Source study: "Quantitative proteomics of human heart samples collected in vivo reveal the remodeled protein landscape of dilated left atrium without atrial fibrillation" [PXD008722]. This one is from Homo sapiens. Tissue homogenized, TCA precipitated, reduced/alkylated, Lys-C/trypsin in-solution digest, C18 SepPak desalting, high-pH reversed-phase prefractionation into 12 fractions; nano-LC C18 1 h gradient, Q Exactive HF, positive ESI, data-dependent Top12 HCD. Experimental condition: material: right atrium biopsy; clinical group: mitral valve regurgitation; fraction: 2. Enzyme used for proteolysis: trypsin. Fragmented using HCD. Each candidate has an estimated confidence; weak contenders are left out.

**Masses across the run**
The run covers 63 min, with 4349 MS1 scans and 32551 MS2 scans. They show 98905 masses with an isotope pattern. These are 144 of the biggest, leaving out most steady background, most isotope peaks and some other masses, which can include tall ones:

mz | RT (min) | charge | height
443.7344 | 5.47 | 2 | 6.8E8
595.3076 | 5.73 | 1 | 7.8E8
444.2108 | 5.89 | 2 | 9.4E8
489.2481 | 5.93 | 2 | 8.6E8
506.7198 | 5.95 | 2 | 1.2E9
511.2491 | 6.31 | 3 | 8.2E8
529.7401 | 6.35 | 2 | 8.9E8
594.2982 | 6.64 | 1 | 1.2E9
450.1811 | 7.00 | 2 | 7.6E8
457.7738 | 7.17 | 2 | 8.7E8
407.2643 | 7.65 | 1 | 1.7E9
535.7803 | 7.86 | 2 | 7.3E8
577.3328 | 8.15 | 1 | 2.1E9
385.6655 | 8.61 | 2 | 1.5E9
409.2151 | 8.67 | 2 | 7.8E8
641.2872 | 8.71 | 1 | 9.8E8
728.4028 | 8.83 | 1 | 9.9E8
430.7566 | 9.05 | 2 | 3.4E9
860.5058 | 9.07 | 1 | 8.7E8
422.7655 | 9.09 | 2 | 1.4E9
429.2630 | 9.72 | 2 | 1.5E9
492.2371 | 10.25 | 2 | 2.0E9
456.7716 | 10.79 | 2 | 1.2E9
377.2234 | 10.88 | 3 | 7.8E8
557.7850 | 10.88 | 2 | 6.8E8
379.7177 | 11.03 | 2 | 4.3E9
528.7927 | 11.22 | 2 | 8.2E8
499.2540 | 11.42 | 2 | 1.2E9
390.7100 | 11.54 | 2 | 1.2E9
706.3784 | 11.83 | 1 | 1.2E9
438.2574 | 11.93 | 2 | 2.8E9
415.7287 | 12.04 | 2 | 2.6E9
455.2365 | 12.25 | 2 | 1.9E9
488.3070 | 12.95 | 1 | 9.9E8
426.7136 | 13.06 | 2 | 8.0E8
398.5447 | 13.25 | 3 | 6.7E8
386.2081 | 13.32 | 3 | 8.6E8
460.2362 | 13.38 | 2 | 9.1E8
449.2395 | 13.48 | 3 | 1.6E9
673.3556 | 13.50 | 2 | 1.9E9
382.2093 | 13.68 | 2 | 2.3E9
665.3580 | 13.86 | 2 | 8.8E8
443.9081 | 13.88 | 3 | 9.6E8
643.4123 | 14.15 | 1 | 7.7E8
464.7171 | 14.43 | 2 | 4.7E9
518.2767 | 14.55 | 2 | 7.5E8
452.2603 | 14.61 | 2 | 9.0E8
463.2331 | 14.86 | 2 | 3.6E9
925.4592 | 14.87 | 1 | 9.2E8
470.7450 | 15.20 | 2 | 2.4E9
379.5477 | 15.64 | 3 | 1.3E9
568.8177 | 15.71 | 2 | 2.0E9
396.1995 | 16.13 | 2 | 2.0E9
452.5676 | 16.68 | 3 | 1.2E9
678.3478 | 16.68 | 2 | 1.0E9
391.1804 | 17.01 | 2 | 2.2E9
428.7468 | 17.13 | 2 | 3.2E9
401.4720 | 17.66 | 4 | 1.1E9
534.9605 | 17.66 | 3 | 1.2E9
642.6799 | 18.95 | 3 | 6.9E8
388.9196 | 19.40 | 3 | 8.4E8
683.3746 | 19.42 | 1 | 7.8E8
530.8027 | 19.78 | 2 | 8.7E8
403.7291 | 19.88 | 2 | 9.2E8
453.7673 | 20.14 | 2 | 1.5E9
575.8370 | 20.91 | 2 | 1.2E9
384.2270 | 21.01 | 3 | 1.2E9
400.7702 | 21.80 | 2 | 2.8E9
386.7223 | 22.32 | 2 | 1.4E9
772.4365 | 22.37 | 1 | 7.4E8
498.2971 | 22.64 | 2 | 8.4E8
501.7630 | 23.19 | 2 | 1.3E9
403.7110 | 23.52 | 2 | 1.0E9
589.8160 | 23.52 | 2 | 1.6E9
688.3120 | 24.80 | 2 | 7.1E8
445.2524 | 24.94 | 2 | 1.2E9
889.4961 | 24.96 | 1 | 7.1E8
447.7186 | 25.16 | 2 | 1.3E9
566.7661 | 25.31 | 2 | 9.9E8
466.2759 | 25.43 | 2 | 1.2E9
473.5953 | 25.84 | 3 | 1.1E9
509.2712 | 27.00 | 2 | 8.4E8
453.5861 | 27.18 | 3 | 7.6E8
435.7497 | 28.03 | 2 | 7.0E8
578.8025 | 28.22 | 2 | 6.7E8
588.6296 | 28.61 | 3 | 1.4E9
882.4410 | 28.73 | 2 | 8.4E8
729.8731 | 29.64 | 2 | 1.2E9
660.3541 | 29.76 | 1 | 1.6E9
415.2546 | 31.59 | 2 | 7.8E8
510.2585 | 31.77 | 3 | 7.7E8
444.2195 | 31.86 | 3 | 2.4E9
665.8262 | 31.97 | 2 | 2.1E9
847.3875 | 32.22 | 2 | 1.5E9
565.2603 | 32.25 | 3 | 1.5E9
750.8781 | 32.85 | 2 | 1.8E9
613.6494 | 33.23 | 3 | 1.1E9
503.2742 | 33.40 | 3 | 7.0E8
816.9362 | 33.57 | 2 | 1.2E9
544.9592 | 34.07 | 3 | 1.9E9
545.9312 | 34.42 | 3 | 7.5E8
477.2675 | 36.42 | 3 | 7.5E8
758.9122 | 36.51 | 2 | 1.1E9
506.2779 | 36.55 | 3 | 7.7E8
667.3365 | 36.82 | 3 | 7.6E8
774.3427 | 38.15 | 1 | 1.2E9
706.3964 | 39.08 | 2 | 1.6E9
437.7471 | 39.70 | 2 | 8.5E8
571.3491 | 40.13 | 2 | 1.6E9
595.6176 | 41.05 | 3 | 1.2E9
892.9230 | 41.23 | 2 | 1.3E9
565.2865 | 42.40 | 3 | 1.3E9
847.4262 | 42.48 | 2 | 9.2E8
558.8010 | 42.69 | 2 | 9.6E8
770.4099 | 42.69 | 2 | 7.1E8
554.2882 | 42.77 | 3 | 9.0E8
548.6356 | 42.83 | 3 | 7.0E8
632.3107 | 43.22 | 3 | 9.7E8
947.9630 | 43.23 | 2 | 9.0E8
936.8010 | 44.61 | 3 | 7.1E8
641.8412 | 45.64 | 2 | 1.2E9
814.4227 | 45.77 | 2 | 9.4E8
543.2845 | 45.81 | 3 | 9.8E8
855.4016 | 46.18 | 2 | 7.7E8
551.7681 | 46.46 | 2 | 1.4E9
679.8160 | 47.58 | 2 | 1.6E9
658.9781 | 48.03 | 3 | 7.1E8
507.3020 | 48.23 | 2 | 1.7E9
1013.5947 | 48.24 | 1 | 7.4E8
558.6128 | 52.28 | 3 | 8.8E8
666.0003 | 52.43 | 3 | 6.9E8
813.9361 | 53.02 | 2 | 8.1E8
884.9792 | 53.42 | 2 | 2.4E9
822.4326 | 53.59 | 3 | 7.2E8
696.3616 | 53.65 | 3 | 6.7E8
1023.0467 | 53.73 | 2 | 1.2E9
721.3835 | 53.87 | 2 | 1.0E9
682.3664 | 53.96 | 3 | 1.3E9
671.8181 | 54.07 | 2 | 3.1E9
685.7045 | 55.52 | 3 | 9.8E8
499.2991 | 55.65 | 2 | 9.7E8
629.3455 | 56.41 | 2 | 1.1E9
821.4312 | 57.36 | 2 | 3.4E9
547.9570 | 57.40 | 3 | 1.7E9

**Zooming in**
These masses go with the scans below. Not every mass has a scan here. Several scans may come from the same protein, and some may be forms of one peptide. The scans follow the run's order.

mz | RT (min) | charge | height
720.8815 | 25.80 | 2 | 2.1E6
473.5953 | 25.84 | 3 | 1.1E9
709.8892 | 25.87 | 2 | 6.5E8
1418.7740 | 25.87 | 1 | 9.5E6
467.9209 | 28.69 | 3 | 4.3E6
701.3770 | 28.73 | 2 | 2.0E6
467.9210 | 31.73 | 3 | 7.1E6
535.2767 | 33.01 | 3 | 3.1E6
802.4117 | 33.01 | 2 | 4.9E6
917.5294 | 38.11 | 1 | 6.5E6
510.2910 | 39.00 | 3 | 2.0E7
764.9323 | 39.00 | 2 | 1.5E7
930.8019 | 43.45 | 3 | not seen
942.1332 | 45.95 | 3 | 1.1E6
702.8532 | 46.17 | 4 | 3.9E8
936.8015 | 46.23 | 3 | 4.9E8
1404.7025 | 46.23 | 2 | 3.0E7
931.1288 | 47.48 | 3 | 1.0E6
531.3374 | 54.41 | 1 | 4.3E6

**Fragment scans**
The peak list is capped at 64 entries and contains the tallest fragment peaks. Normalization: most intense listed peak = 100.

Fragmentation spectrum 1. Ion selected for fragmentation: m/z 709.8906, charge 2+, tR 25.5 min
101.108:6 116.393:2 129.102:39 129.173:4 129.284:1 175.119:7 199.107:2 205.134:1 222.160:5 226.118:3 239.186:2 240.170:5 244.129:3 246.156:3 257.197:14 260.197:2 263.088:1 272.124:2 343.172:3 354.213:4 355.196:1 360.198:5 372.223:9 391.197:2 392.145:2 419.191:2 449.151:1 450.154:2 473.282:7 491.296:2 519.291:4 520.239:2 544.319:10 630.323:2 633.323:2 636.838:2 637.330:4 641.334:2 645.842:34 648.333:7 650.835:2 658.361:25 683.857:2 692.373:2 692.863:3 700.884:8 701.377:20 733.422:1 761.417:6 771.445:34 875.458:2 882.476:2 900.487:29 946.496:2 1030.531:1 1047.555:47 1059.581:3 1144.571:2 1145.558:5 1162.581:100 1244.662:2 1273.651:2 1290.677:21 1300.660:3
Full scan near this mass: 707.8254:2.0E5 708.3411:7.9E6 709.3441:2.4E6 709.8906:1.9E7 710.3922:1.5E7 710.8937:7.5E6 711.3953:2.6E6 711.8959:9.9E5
Ion assignments: 101.108 -> a1, 175.119 -> y1, 239.186 -> b2-H2O, 240.170 -> b2-NH3, 244.129 -> internal KD, 246.156 -> y2, 257.197 -> b2, 343.172 -> y3-NH3, 354.213 -> b3-H2O, 355.196 -> b3-NH3, 360.198 -> y3, 372.223 -> b3, 391.197 -> internal KDF, 392.145 -> internal DFE, 473.282 -> y4, 491.296 -> a4, 519.291 -> b4, 520.239 -> internal KDFE, 544.319 -> y5, 630.323 -> b5-H2O, 636.838 -> y11-H2O²⁺, 637.330 -> y11-NH3²⁺, 641.334 -> y6-NH3, 645.842 -> y11²⁺, 648.333 -> b5, 658.361 -> y6, 700.884 -> prec-H2O²⁺, 701.377 -> prec-NH3²⁺, 733.422 -> a6, 761.417 -> b6, 771.445 -> y7, 875.458 -> b7, 882.476 -> y8-H2O, 900.487 -> y8, 946.496 -> b8, 1030.531 -> y9-NH3, 1047.555 -> y9, 1059.581 -> b9, 1144.571 -> y10-H2O, 1145.558 -> y10-NH3, 1162.581 -> y10, 1244.662 -> b11, 1273.651 -> y11-NH3, 1290.677 -> y11
Candidates:
1. KKDFELNALNAR - 99%
Source protein: Myosin-7 (MYH7, P12883)

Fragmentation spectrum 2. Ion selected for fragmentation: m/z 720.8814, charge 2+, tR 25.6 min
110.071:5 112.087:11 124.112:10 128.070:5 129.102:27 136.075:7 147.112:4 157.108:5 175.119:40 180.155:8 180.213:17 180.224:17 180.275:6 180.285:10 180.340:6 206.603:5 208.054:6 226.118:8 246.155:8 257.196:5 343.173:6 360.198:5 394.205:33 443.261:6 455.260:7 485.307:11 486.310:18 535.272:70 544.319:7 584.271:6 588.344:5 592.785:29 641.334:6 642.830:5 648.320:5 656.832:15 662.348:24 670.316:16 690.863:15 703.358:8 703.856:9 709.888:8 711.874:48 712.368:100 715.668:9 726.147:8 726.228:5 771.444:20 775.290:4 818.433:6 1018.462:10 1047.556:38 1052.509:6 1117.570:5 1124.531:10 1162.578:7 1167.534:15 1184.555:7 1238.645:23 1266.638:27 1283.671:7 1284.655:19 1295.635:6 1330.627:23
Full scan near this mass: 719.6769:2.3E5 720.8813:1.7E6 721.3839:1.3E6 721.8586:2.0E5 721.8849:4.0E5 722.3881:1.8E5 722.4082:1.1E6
Against scan 1, this peptide measures about 21.98 Da heavier. Recurring here: scan 1's b2, y1, y2, y3, y5, y7 and y9. Shifted by that mass, divided by the ion's charge: that scan's b3 to 394.205, b5 to 670.316, b11 to 1266.638, y10 to 1184.555, y11²⁺ to 656.832.
Ion assignments: 112.087 -> immonium R-NH3, 157.108 -> y1-H2O, 175.119 -> y1, 246.155 -> y2, 257.196 -> b2, 343.173 -> y3-NH3, 360.198 -> y3, 394.205 -> b3, 544.319 -> y5, 584.271 -> y10-NH3²⁺, 592.785 -> y10²⁺, 641.334 -> y6-NH3, 648.320 -> y11-NH3²⁺, 656.832 -> y11²⁺, 670.316 -> b5, 711.874 -> prec-H2O²⁺, 712.368 -> prec-NH3²⁺, 771.444 -> y7, 1047.556 -> y9, 1167.534 -> y10-NH3, 1184.555 -> y10, 1238.645 -> a11, 1266.638 -> b11, 1295.635 -> y11-NH3
Candidates:
1. KKDFELNALNAR + a sodium ion in place of a proton (+21.982 Da) (site open) - 90%
Source protein: Myosin-7 (MYH7, P12883)

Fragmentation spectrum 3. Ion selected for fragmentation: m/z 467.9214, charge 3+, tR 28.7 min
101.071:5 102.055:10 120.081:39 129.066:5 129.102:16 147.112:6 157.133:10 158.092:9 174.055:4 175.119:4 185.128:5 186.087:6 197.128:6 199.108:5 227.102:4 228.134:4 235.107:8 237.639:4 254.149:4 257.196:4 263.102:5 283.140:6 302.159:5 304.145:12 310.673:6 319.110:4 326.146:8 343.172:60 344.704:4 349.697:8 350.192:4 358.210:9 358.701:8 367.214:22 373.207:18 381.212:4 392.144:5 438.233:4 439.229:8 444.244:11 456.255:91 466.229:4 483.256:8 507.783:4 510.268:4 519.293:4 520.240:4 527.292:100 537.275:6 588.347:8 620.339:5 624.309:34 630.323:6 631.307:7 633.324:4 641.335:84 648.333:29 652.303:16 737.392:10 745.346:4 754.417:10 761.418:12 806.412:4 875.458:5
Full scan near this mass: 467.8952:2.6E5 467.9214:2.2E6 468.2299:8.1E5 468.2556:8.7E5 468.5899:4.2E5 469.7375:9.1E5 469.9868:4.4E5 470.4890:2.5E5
Compared with scan 1, the neutral mass is about 17.02 Da lighter. The peaks in common include that scan's b2, b4, b5, b6, b7 and y1. Moved by the same mass: scan 1's y3 to 343.172, y4 to 456.255, y5 to 527.292, y6 to 641.335, y7 to 754.417.
Ion assignments: 102.055 -> immonium E, 120.081 -> immonium F, 129.102 -> b2²⁺, 157.133 -> internal AL-CO, 158.092 -> y1-NH3, 175.119 -> y1, 185.128 -> internal AL, 186.087 -> internal NA, 228.134 -> internal LN, 235.107 -> internal DF-CO, 257.196 -> b2, 263.102 -> internal DF, 326.146 -> y3-NH3, 343.172 -> y3, 381.212 -> b6²⁺, 392.144 -> internal DFE, 438.233 -> b7²⁺, 439.229 -> y4-NH3, 456.255 -> y4, 510.268 -> y5-NH3, 519.293 -> b4, 520.240 -> internal KDFE, 527.292 -> y5, 620.339 -> a5, 624.309 -> y6-NH3, 630.323 -> b5-H2O, 631.307 -> b5-NH3, 641.335 -> y6, 648.333 -> b5, 737.392 -> y7-NH3, 754.417 -> y7, 761.418 -> b6, 875.458 -> b7
Candidates:
1. KKDFELNALN[Ammonia-loss]AR - 75%
Source protein: Myosin-7 (MYH7, P12883), if the peptide is right

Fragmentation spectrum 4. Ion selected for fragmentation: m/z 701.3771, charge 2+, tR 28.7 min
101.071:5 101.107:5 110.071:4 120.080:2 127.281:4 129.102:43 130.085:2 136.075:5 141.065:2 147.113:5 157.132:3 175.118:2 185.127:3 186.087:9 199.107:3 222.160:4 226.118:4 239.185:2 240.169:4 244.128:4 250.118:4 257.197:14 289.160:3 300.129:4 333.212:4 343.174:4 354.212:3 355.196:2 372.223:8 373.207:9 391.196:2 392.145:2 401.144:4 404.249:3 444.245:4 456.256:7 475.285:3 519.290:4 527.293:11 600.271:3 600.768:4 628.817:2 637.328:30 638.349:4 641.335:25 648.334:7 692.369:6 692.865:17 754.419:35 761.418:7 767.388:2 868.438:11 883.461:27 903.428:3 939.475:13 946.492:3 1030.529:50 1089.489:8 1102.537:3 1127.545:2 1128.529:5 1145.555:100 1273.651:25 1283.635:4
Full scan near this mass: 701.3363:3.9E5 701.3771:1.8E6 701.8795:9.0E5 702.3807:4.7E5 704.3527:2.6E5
Relative to scan 1, this peptide measures about 17.03 Da lighter. Recurring here: scan 1's b2, b3, b4, b5, b6, b8 and y1. Moved by the same mass: scan 1's y3 to 343.174, y4 to 456.256, y5 to 527.293, y6 to 641.335, y7 to 754.419.
Ion assignments: 101.107 -> a1, 120.080 -> immonium F, 157.132 -> internal AL-CO, 175.118 -> y1, 185.127 -> internal AL, 186.087 -> internal NA, 239.185 -> b2-H2O, 240.169 -> b2-NH3, 244.128 -> internal KD, 257.197 -> b2, 343.174 -> y3, 354.212 -> b3-H2O, 355.196 -> b3-NH3, 372.223 -> b3, 391.196 -> internal KDF, 392.145 -> internal DFE, 456.256 -> y4, 519.290 -> b4, 527.293 -> y5, 628.817 -> y11-NH3²⁺, 637.328 -> y11²⁺, 641.335 -> y6, 648.334 -> b5, 692.369 -> prec-H2O²⁺, 692.865 -> prec-NH3²⁺, 754.419 -> y7, 761.418 -> b6, 883.461 -> y8, 946.492 -> b8, 1030.529 -> y9, 1127.545 -> y10-H2O, 1128.529 -> y10-NH3, 1145.555 -> y10, 1273.651 -> y11
Candidates:
1. KKDFELNALN[Ammonia-loss]AR - 70%
Source protein: Myosin-7 (MYH7, P12883), if the peptide is right

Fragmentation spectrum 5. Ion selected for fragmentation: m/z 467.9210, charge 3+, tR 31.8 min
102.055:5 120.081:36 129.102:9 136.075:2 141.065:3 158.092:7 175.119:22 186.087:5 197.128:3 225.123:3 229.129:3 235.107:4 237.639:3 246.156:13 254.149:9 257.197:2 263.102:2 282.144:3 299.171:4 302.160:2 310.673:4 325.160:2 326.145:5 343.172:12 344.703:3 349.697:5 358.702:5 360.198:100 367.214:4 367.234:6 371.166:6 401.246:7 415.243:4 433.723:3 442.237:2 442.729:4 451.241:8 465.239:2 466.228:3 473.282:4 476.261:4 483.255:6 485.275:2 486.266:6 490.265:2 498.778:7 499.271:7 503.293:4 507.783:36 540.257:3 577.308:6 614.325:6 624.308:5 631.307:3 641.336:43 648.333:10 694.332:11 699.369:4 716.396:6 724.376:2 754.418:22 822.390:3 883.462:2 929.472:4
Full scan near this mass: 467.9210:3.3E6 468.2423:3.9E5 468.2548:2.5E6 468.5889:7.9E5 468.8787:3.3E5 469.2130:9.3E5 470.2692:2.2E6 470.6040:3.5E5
Against scan 1, the neutral mass is about 17.03 Da lighter. Shared peaks include that scan's b2, b5, y1, y2, y3 and y4. Moved by the same mass: scan 1's b8 to 929.472, y6 to 641.336, y7 to 754.418, y8 to 883.462.
Ion assignments: 102.055 -> immonium E, 120.081 -> immonium F, 129.102 -> b2²⁺, 158.092 -> y1-NH3, 175.119 -> y1, 186.087 -> internal NA, 229.129 -> y2-NH3, 235.107 -> internal DF-CO, 246.156 -> y2, 257.197 -> b2, 263.102 -> internal DF, 282.144 -> internal LN[Ammonia-loss]A, 299.171 -> internal ALN, 343.172 -> y3-NH3, 360.198 -> y3, 433.723 -> y8-NH3²⁺, 442.237 -> y8²⁺, 465.239 -> b8²⁺, 473.282 -> y4, 614.325 -> b11²⁺, 624.308 -> y6-NH3, 631.307 -> b5-NH3, 641.336 -> y6, 648.333 -> b5, 754.418 -> y7, 883.462 -> y8, 929.472 -> b8
Candidates:
1. KKDFELN[Ammonia-loss]ALNAR - 75%
Source protein: Myosin-7 (MYH7, P12883), if the peptide is right

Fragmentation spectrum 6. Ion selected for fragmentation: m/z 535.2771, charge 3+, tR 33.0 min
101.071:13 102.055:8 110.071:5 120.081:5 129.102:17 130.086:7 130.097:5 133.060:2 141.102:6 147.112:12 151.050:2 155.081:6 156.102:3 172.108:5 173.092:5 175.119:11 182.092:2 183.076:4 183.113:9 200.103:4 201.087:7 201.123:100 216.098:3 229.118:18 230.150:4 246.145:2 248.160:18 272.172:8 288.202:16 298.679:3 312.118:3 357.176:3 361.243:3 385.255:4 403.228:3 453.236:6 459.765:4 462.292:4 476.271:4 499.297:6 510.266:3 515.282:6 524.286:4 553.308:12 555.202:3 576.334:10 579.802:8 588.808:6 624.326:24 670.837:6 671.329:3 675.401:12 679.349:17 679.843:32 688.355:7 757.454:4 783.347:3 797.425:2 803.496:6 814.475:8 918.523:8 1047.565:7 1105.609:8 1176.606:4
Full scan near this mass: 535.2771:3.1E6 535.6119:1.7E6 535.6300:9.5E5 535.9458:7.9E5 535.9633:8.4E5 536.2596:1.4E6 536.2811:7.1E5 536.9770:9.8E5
Ion assignments: 101.071 -> immonium Q, 102.055 -> immonium E, 129.102 -> y1-H2O, 130.086 -> y1-NH3, 147.112 -> y1, 172.108 -> internal QA-CO, 173.092 -> internal AE-CO, 183.076 -> internal AE-H2O, 200.103 -> internal QA, 201.087 -> internal AE, 201.123 -> a2, 216.098 -> internal NT, 229.118 -> b2, 230.150 -> y2-H2O, 248.160 -> y2, 357.176 -> b3, 361.243 -> y3, 459.765 -> y8²⁺, 462.292 -> y4, 515.282 -> y9-H2O²⁺, 524.286 -> y9²⁺, 576.334 -> y5, 579.802 -> y10-H2O²⁺, 588.808 -> y10²⁺, 624.326 -> y11²⁺, 675.401 -> y6, 679.349 -> y12-H2O²⁺, 679.843 -> y12-NH3²⁺, 688.355 -> y12²⁺, 803.496 -> y7, 918.523 -> y8, 1047.565 -> y9, 1176.606 -> y10
Candidates:
1. DLQAEEDKVNTLTK - 99%
Source protein: Myosin-7 (MYH7, P12883) (or a close relative)

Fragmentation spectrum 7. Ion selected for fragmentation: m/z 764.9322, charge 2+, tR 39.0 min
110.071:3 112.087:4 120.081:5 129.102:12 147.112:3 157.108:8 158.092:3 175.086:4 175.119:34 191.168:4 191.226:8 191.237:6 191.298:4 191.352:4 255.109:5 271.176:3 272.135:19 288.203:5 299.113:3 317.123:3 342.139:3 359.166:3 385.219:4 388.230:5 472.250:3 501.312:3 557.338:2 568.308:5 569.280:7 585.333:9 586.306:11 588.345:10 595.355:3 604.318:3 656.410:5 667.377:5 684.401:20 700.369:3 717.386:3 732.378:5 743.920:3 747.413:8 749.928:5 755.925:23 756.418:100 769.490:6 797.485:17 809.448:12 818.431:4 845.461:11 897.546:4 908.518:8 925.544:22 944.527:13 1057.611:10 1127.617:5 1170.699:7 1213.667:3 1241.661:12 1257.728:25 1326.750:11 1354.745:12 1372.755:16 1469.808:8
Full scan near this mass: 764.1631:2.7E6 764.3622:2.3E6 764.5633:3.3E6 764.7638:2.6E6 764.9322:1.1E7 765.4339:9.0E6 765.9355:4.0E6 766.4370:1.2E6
Ion assignments: 112.087 -> immonium R-NH3, 157.108 -> y1-H2O, 158.092 -> y1-NH3, 175.119 -> y1, 255.109 -> b2-NH3, 271.176 -> y2-NH3, 272.135 -> b2, 288.203 -> y2, 317.123 -> internal W[Oxidation]N, 342.139 -> b3-NH3, 359.166 -> b3, 385.219 -> y3-NH3, 472.250 -> b4, 557.338 -> a5, 568.308 -> b5-NH3, 585.333 -> b5, 586.306 -> y4-H2O, 604.318 -> y4, 656.410 -> a6, 667.377 -> b6-NH3, 684.401 -> b6, 732.378 -> y5, 755.925 -> prec-H2O²⁺, 756.418 -> prec-NH3²⁺, 769.490 -> a7, 797.485 -> b7, 845.461 -> y6, 897.546 -> a8, 908.518 -> b8-NH3, 925.544 -> b8, 944.527 -> y7, 1057.611 -> y8, 1127.617 -> b9, 1170.699 -> y9, 1213.667 -> a10, 1241.661 -> b10, 1257.728 -> y10, 1326.750 -> a11, 1354.745 -> b11, 1372.755 -> y11
Candidates:
1. RDSLLVIQW[Oxidation]NIR - 90%
Source protein: Myosin-7 (MYH7, P12883)

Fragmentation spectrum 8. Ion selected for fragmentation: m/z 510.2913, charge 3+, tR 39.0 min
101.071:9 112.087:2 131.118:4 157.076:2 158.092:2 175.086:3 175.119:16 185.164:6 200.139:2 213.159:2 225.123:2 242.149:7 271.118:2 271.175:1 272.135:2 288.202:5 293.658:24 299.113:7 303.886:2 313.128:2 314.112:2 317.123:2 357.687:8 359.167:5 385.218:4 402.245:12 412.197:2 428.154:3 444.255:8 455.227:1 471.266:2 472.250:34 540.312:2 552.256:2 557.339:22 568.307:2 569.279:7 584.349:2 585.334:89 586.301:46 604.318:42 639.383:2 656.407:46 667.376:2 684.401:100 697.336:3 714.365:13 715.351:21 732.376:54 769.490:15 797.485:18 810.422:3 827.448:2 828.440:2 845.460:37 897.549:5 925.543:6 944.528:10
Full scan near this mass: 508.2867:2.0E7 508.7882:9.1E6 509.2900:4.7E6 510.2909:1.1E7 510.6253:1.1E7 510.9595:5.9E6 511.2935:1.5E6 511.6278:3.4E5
Same neutral mass as scan 7, at another charge and at about the same time. Recurring here: scan 7's b7, b8, y1, y2, y4, y5, y6 and y7.
Ion assignments: 101.071 -> immonium Q, 112.087 -> immonium R-NH3, 158.092 -> y1-NH3, 175.119 -> y1, 185.164 -> internal LV-CO, 213.159 -> internal LV, 242.149 -> internal IQ, 271.175 -> y2-NH3, 272.135 -> b2, 288.202 -> y2, 317.123 -> internal W[Oxidation]N, 359.167 -> b3, 385.218 -> y3-NH3, 402.245 -> y3, 444.255 -> a4, 455.227 -> b4-NH3, 472.250 -> b4, 557.339 -> a5, 568.307 -> b5-NH3, 585.334 -> b5, 604.318 -> y4, 656.407 -> a6, 667.376 -> b6-NH3, 684.401 -> b6, 715.351 -> y5-NH3, 732.376 -> y5, 769.490 -> a7, 797.485 -> b7, 828.440 -> y6-NH3, 845.460 -> y6, 897.549 -> a8, 925.543 -> b8, 944.528 -> y7
Candidates:
1. RDSLLVIQW[Oxidation]NIR - 90%
Source protein: Myosin-7 (MYH7, P12883)

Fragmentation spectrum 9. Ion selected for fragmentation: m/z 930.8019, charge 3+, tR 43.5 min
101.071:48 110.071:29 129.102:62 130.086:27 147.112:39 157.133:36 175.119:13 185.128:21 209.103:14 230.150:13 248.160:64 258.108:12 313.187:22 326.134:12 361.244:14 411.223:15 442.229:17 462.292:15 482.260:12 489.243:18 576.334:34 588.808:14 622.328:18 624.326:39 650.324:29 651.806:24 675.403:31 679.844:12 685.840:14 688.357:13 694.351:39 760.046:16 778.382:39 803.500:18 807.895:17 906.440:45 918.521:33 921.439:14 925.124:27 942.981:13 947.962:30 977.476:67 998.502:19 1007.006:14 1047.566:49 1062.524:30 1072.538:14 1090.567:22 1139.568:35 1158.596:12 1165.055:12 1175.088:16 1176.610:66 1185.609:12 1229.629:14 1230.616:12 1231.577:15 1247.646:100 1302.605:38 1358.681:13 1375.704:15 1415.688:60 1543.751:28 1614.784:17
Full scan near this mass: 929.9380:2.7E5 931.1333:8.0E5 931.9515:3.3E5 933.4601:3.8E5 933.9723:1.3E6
Ion assignments: 101.071 -> immonium Q, 110.071 -> immonium H, 129.102 -> y1-H2O, 130.086 -> y1-NH3, 147.112 -> y1, 157.133 -> a2, 185.128 -> b2, 209.103 -> internal AH, 230.150 -> y2-H2O, 248.160 -> y2, 258.108 -> internal QE, 313.187 -> b3, 326.134 -> internal LDD[Dehydrated], 361.244 -> y3, 442.229 -> b4, 462.292 -> y4, 489.243 -> b9²⁺, 576.334 -> y5, 588.808 -> y10²⁺, 622.328 -> a6, 624.326 -> y11²⁺, 650.324 -> b6, 651.806 -> b12²⁺, 675.403 -> y6, 679.844 -> y12-NH3²⁺, 688.357 -> y12²⁺, 778.382 -> b7, 803.500 -> y7, 807.895 -> b15²⁺, 906.440 -> b8, 918.521 -> y8, 925.124 -> prec-NH3³⁺, 942.981 -> y17²⁺, 977.476 -> b9, 998.502 -> y18-NH3²⁺, 1007.006 -> y18²⁺, 1047.566 -> y9, 1062.524 -> y19-NH3²⁺, 1090.567 -> b10, 1139.568 -> y20²⁺, 1158.596 -> y10-H2O, 1165.055 -> b21²⁺, 1175.088 -> y21²⁺, 1176.610 -> y10, 1229.629 -> y11-H2O, 1230.616 -> y11-NH3, 1247.646 -> y11, 1302.605 -> b12, 1358.681 -> y12-NH3, 1375.704 -> y12, 1415.688 -> b13, 1543.751 -> b14, 1614.784 -> b15
Candidates:
1. ALQEAHQQALDD[Dehydrated]LQAEEDKVNTLTK - 45%
2. ALQEAHQQALD[Dehydrated]DLQAEEDKVNTLTK - 40%
The site of the modification is ambiguous.
Source protein: Myosin-7 (MYH7, P12883)

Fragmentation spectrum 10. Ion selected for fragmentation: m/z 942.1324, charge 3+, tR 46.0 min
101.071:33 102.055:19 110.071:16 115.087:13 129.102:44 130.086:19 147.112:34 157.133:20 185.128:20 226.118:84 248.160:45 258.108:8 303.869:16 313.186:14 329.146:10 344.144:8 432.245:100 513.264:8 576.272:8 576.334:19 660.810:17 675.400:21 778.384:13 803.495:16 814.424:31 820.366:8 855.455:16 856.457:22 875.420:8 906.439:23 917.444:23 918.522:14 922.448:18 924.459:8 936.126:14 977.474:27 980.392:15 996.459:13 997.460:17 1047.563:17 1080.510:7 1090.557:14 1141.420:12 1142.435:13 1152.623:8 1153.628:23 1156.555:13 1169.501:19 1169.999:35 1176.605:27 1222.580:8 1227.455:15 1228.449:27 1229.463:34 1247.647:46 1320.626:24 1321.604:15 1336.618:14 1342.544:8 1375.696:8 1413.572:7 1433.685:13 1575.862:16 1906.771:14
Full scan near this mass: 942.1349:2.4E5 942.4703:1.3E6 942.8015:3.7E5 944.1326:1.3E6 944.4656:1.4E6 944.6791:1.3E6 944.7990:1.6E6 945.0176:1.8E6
Ion assignments: no ion series assigned
Candidates: no reliable match

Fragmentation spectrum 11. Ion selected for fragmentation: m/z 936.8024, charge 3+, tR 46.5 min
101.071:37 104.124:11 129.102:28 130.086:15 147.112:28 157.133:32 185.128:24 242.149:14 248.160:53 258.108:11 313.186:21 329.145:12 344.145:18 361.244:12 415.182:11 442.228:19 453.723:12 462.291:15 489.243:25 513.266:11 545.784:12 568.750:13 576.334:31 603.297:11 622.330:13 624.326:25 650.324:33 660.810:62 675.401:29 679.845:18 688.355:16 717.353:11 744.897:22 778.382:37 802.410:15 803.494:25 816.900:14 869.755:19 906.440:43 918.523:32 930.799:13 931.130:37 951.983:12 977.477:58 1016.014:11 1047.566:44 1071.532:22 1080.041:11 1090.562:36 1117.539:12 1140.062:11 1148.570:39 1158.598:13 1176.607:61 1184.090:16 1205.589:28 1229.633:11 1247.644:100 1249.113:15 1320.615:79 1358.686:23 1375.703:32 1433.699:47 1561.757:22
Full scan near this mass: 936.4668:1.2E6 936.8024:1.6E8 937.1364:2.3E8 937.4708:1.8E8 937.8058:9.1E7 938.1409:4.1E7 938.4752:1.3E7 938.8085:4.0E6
Against scan 6, the neutral mass is about 1204.58 Da heavier. Recurring here: that scan's y5, y6, y7, y8, y9, y10, y11²⁺ and y12²⁺. Moved by the same mass: that scan's b2 to 1433.699 (b13 here), b3 to 1561.757 (b14 here).
Ion assignments: 101.071 -> immonium Q, 129.102 -> y1-H2O, 130.086 -> y1-NH3, 147.112 -> y1, 157.133 -> a2, 185.128 -> b2, 242.149 -> internal LQ, 248.160 -> y2, 258.108 -> internal QE, 313.186 -> b3, 329.145 -> internal QEA, 344.145 -> internal LDD, 361.244 -> y3, 415.182 -> internal ALDD, 442.228 -> b4, 453.723 -> b8²⁺, 462.291 -> y4, 489.243 -> b9²⁺, 513.266 -> b5, 545.784 -> b10²⁺, 576.334 -> y5, 603.297 -> b11²⁺, 622.330 -> a6, 624.326 -> y11²⁺, 650.324 -> b6, 660.810 -> b12²⁺, 675.401 -> y6, 679.845 -> y12-NH3²⁺, 688.355 -> y12²⁺, 717.353 -> b13²⁺, 744.897 -> y13²⁺, 778.382 -> b7, 802.410 -> y14²⁺, 803.494 -> y7, 816.900 -> b15²⁺, 906.440 -> b8, 918.523 -> y8, 930.799 -> prec-H2O³⁺, 931.130 -> prec-NH3³⁺, 951.983 -> y17²⁺, 977.477 -> b9, 1016.014 -> y18²⁺, 1047.566 -> y9, 1071.532 -> y19-NH3²⁺, 1080.041 -> y19²⁺, 1090.562 -> b10, 1140.062 -> y20-NH3²⁺, 1148.570 -> y20²⁺, 1158.598 -> y10-H2O, 1176.607 -> y10, 1184.090 -> y21²⁺, 1205.589 -> b11, 1229.633 -> y11-H2O, 1247.644 -> y11, 1320.615 -> b12, 1358.686 -> y12-NH3, 1375.703 -> y12, 1433.699 -> b13, 1561.757 -> b14
Candidates:
1. ALQEAHQQALDDLQAEEDKVNTLTK - 99%
Source protein: Myosin-7 (MYH7, P12883)

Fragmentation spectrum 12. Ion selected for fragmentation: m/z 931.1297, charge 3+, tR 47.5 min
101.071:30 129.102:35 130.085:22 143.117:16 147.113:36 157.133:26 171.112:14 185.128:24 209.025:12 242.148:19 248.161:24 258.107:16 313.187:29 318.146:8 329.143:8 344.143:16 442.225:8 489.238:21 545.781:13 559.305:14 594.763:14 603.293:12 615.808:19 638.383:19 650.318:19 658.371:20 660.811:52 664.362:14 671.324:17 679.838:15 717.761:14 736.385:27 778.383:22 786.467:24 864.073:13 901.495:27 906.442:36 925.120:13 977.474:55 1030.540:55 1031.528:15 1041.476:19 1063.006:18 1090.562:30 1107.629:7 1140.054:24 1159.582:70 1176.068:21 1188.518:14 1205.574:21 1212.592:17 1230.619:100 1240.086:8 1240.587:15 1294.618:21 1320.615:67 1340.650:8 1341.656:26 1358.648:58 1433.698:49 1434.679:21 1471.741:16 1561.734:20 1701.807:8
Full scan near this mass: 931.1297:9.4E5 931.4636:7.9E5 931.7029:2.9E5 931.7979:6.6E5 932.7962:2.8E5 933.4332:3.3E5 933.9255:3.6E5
Relative to scan 11, the neutral mass is about 17.02 Da lighter. The peaks in common include scan 11's b11, b11²⁺, b12, b12²⁺, b13, b14, y1 and y2. Moved by the same mass: scan 11's y5 to 559.305, y6 to 658.371, y7 to 786.467, y8 to 901.495, y9 to 1030.540.
Ion assignments: 101.071 -> immonium Q, 129.102 -> y1-H2O, 130.085 -> y1-NH3, 147.113 -> y1, 157.133 -> a2, 185.128 -> b2, 242.148 -> internal LQ, 248.161 -> y2, 258.107 -> internal QE, 313.187 -> b3, 329.143 -> internal QEA, 344.143 -> internal LDD, 442.225 -> b4, 489.238 -> b9²⁺, 545.781 -> b10²⁺, 559.305 -> y5, 603.293 -> b11²⁺, 615.808 -> y11²⁺, 650.318 -> b6, 658.371 -> y6, 660.811 -> b12²⁺, 671.324 -> y12-NH3²⁺, 679.838 -> y12²⁺, 736.385 -> y13²⁺, 778.383 -> b7, 786.467 -> y7, 901.495 -> y8, 906.442 -> b8, 925.120 -> prec-H2O³⁺, 977.474 -> b9, 1030.540 -> y9, 1063.006 -> y19-NH3²⁺, 1090.562 -> b10, 1140.054 -> y20²⁺, 1159.582 -> y10, 1205.574 -> b11, 1212.592 -> y11-H2O, 1230.619 -> y11, 1240.086 -> y22²⁺, 1240.587 -> y22²⁺+i, 1320.615 -> b12, 1340.650 -> y12-H2O, 1341.656 -> y12-NH3, 1358.648 -> y12, 1433.698 -> b13, 1471.741 -> y13, 1561.734 -> b14, 1701.807 -> y15
Candidates:
1. ALQEAHQQALDDLQAEEDKVN[Ammonia-loss]TLTK - 70%
Source protein: Myosin-7 (MYH7, P12883), if the peptide is right

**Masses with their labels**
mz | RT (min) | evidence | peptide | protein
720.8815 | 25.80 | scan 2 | KKDFELNALNAR plus a sodium ion in place of a proton (+21.982 Da), site not determined | MYH7
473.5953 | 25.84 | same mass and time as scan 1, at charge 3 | KKDFELNALNAR | MYH7
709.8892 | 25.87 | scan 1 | KKDFELNALNAR | MYH7
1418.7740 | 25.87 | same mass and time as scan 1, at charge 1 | KKDFELNALNAR | MYH7
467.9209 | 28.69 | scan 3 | KKDFELNALN[Ammonia-loss]AR (uncertain) | MYH7, if the peptide is right
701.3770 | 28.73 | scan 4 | KKDFELNALN[Ammonia-loss]AR (uncertain) | MYH7, if the peptide is right
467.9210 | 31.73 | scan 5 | KKDFELN[Ammonia-loss]ALNAR (uncertain) | MYH7, if the peptide is right
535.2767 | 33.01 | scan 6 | DLQAEEDKVNTLTK | MYH7 (or a close relative)
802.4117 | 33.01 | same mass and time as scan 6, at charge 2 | DLQAEEDKVNTLTK | MYH7 (or a close relative)
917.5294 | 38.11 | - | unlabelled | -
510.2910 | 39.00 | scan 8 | RDSLLVIQW[Oxidation]NIR | MYH7
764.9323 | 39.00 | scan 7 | RDSLLVIQW[Oxidation]NIR | MYH7
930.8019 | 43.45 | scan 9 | ALQEAHQQALDD[Dehydrated]LQAEEDKVNTLTK (site uncertain) | MYH7
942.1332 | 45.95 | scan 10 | unlabelled | -
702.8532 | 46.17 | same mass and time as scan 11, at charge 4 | ALQEAHQQALDDLQAEEDKVNTLTK | MYH7
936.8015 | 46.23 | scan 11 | ALQEAHQQALDDLQAEEDKVNTLTK | MYH7
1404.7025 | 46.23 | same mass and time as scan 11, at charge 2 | ALQEAHQQALDDLQAEEDKVNTLTK | MYH7
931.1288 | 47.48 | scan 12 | ALQEAHQQALDDLQAEEDKVN[Ammonia-loss]TLTK (uncertain) | MYH7, if the peptide is right
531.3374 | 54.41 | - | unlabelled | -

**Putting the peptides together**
- Scans 1, 2, 6, 7, 8, 9 and 11: 4 peptides of Myosin-7 (MYH7, P12883). These scans cover residues 808-819, 998-1022 and 1082-1093 of its 1935 residues. 1 of the peptides could also come from a close relative. Scans 3, 4, 5 and 12 may belong here too.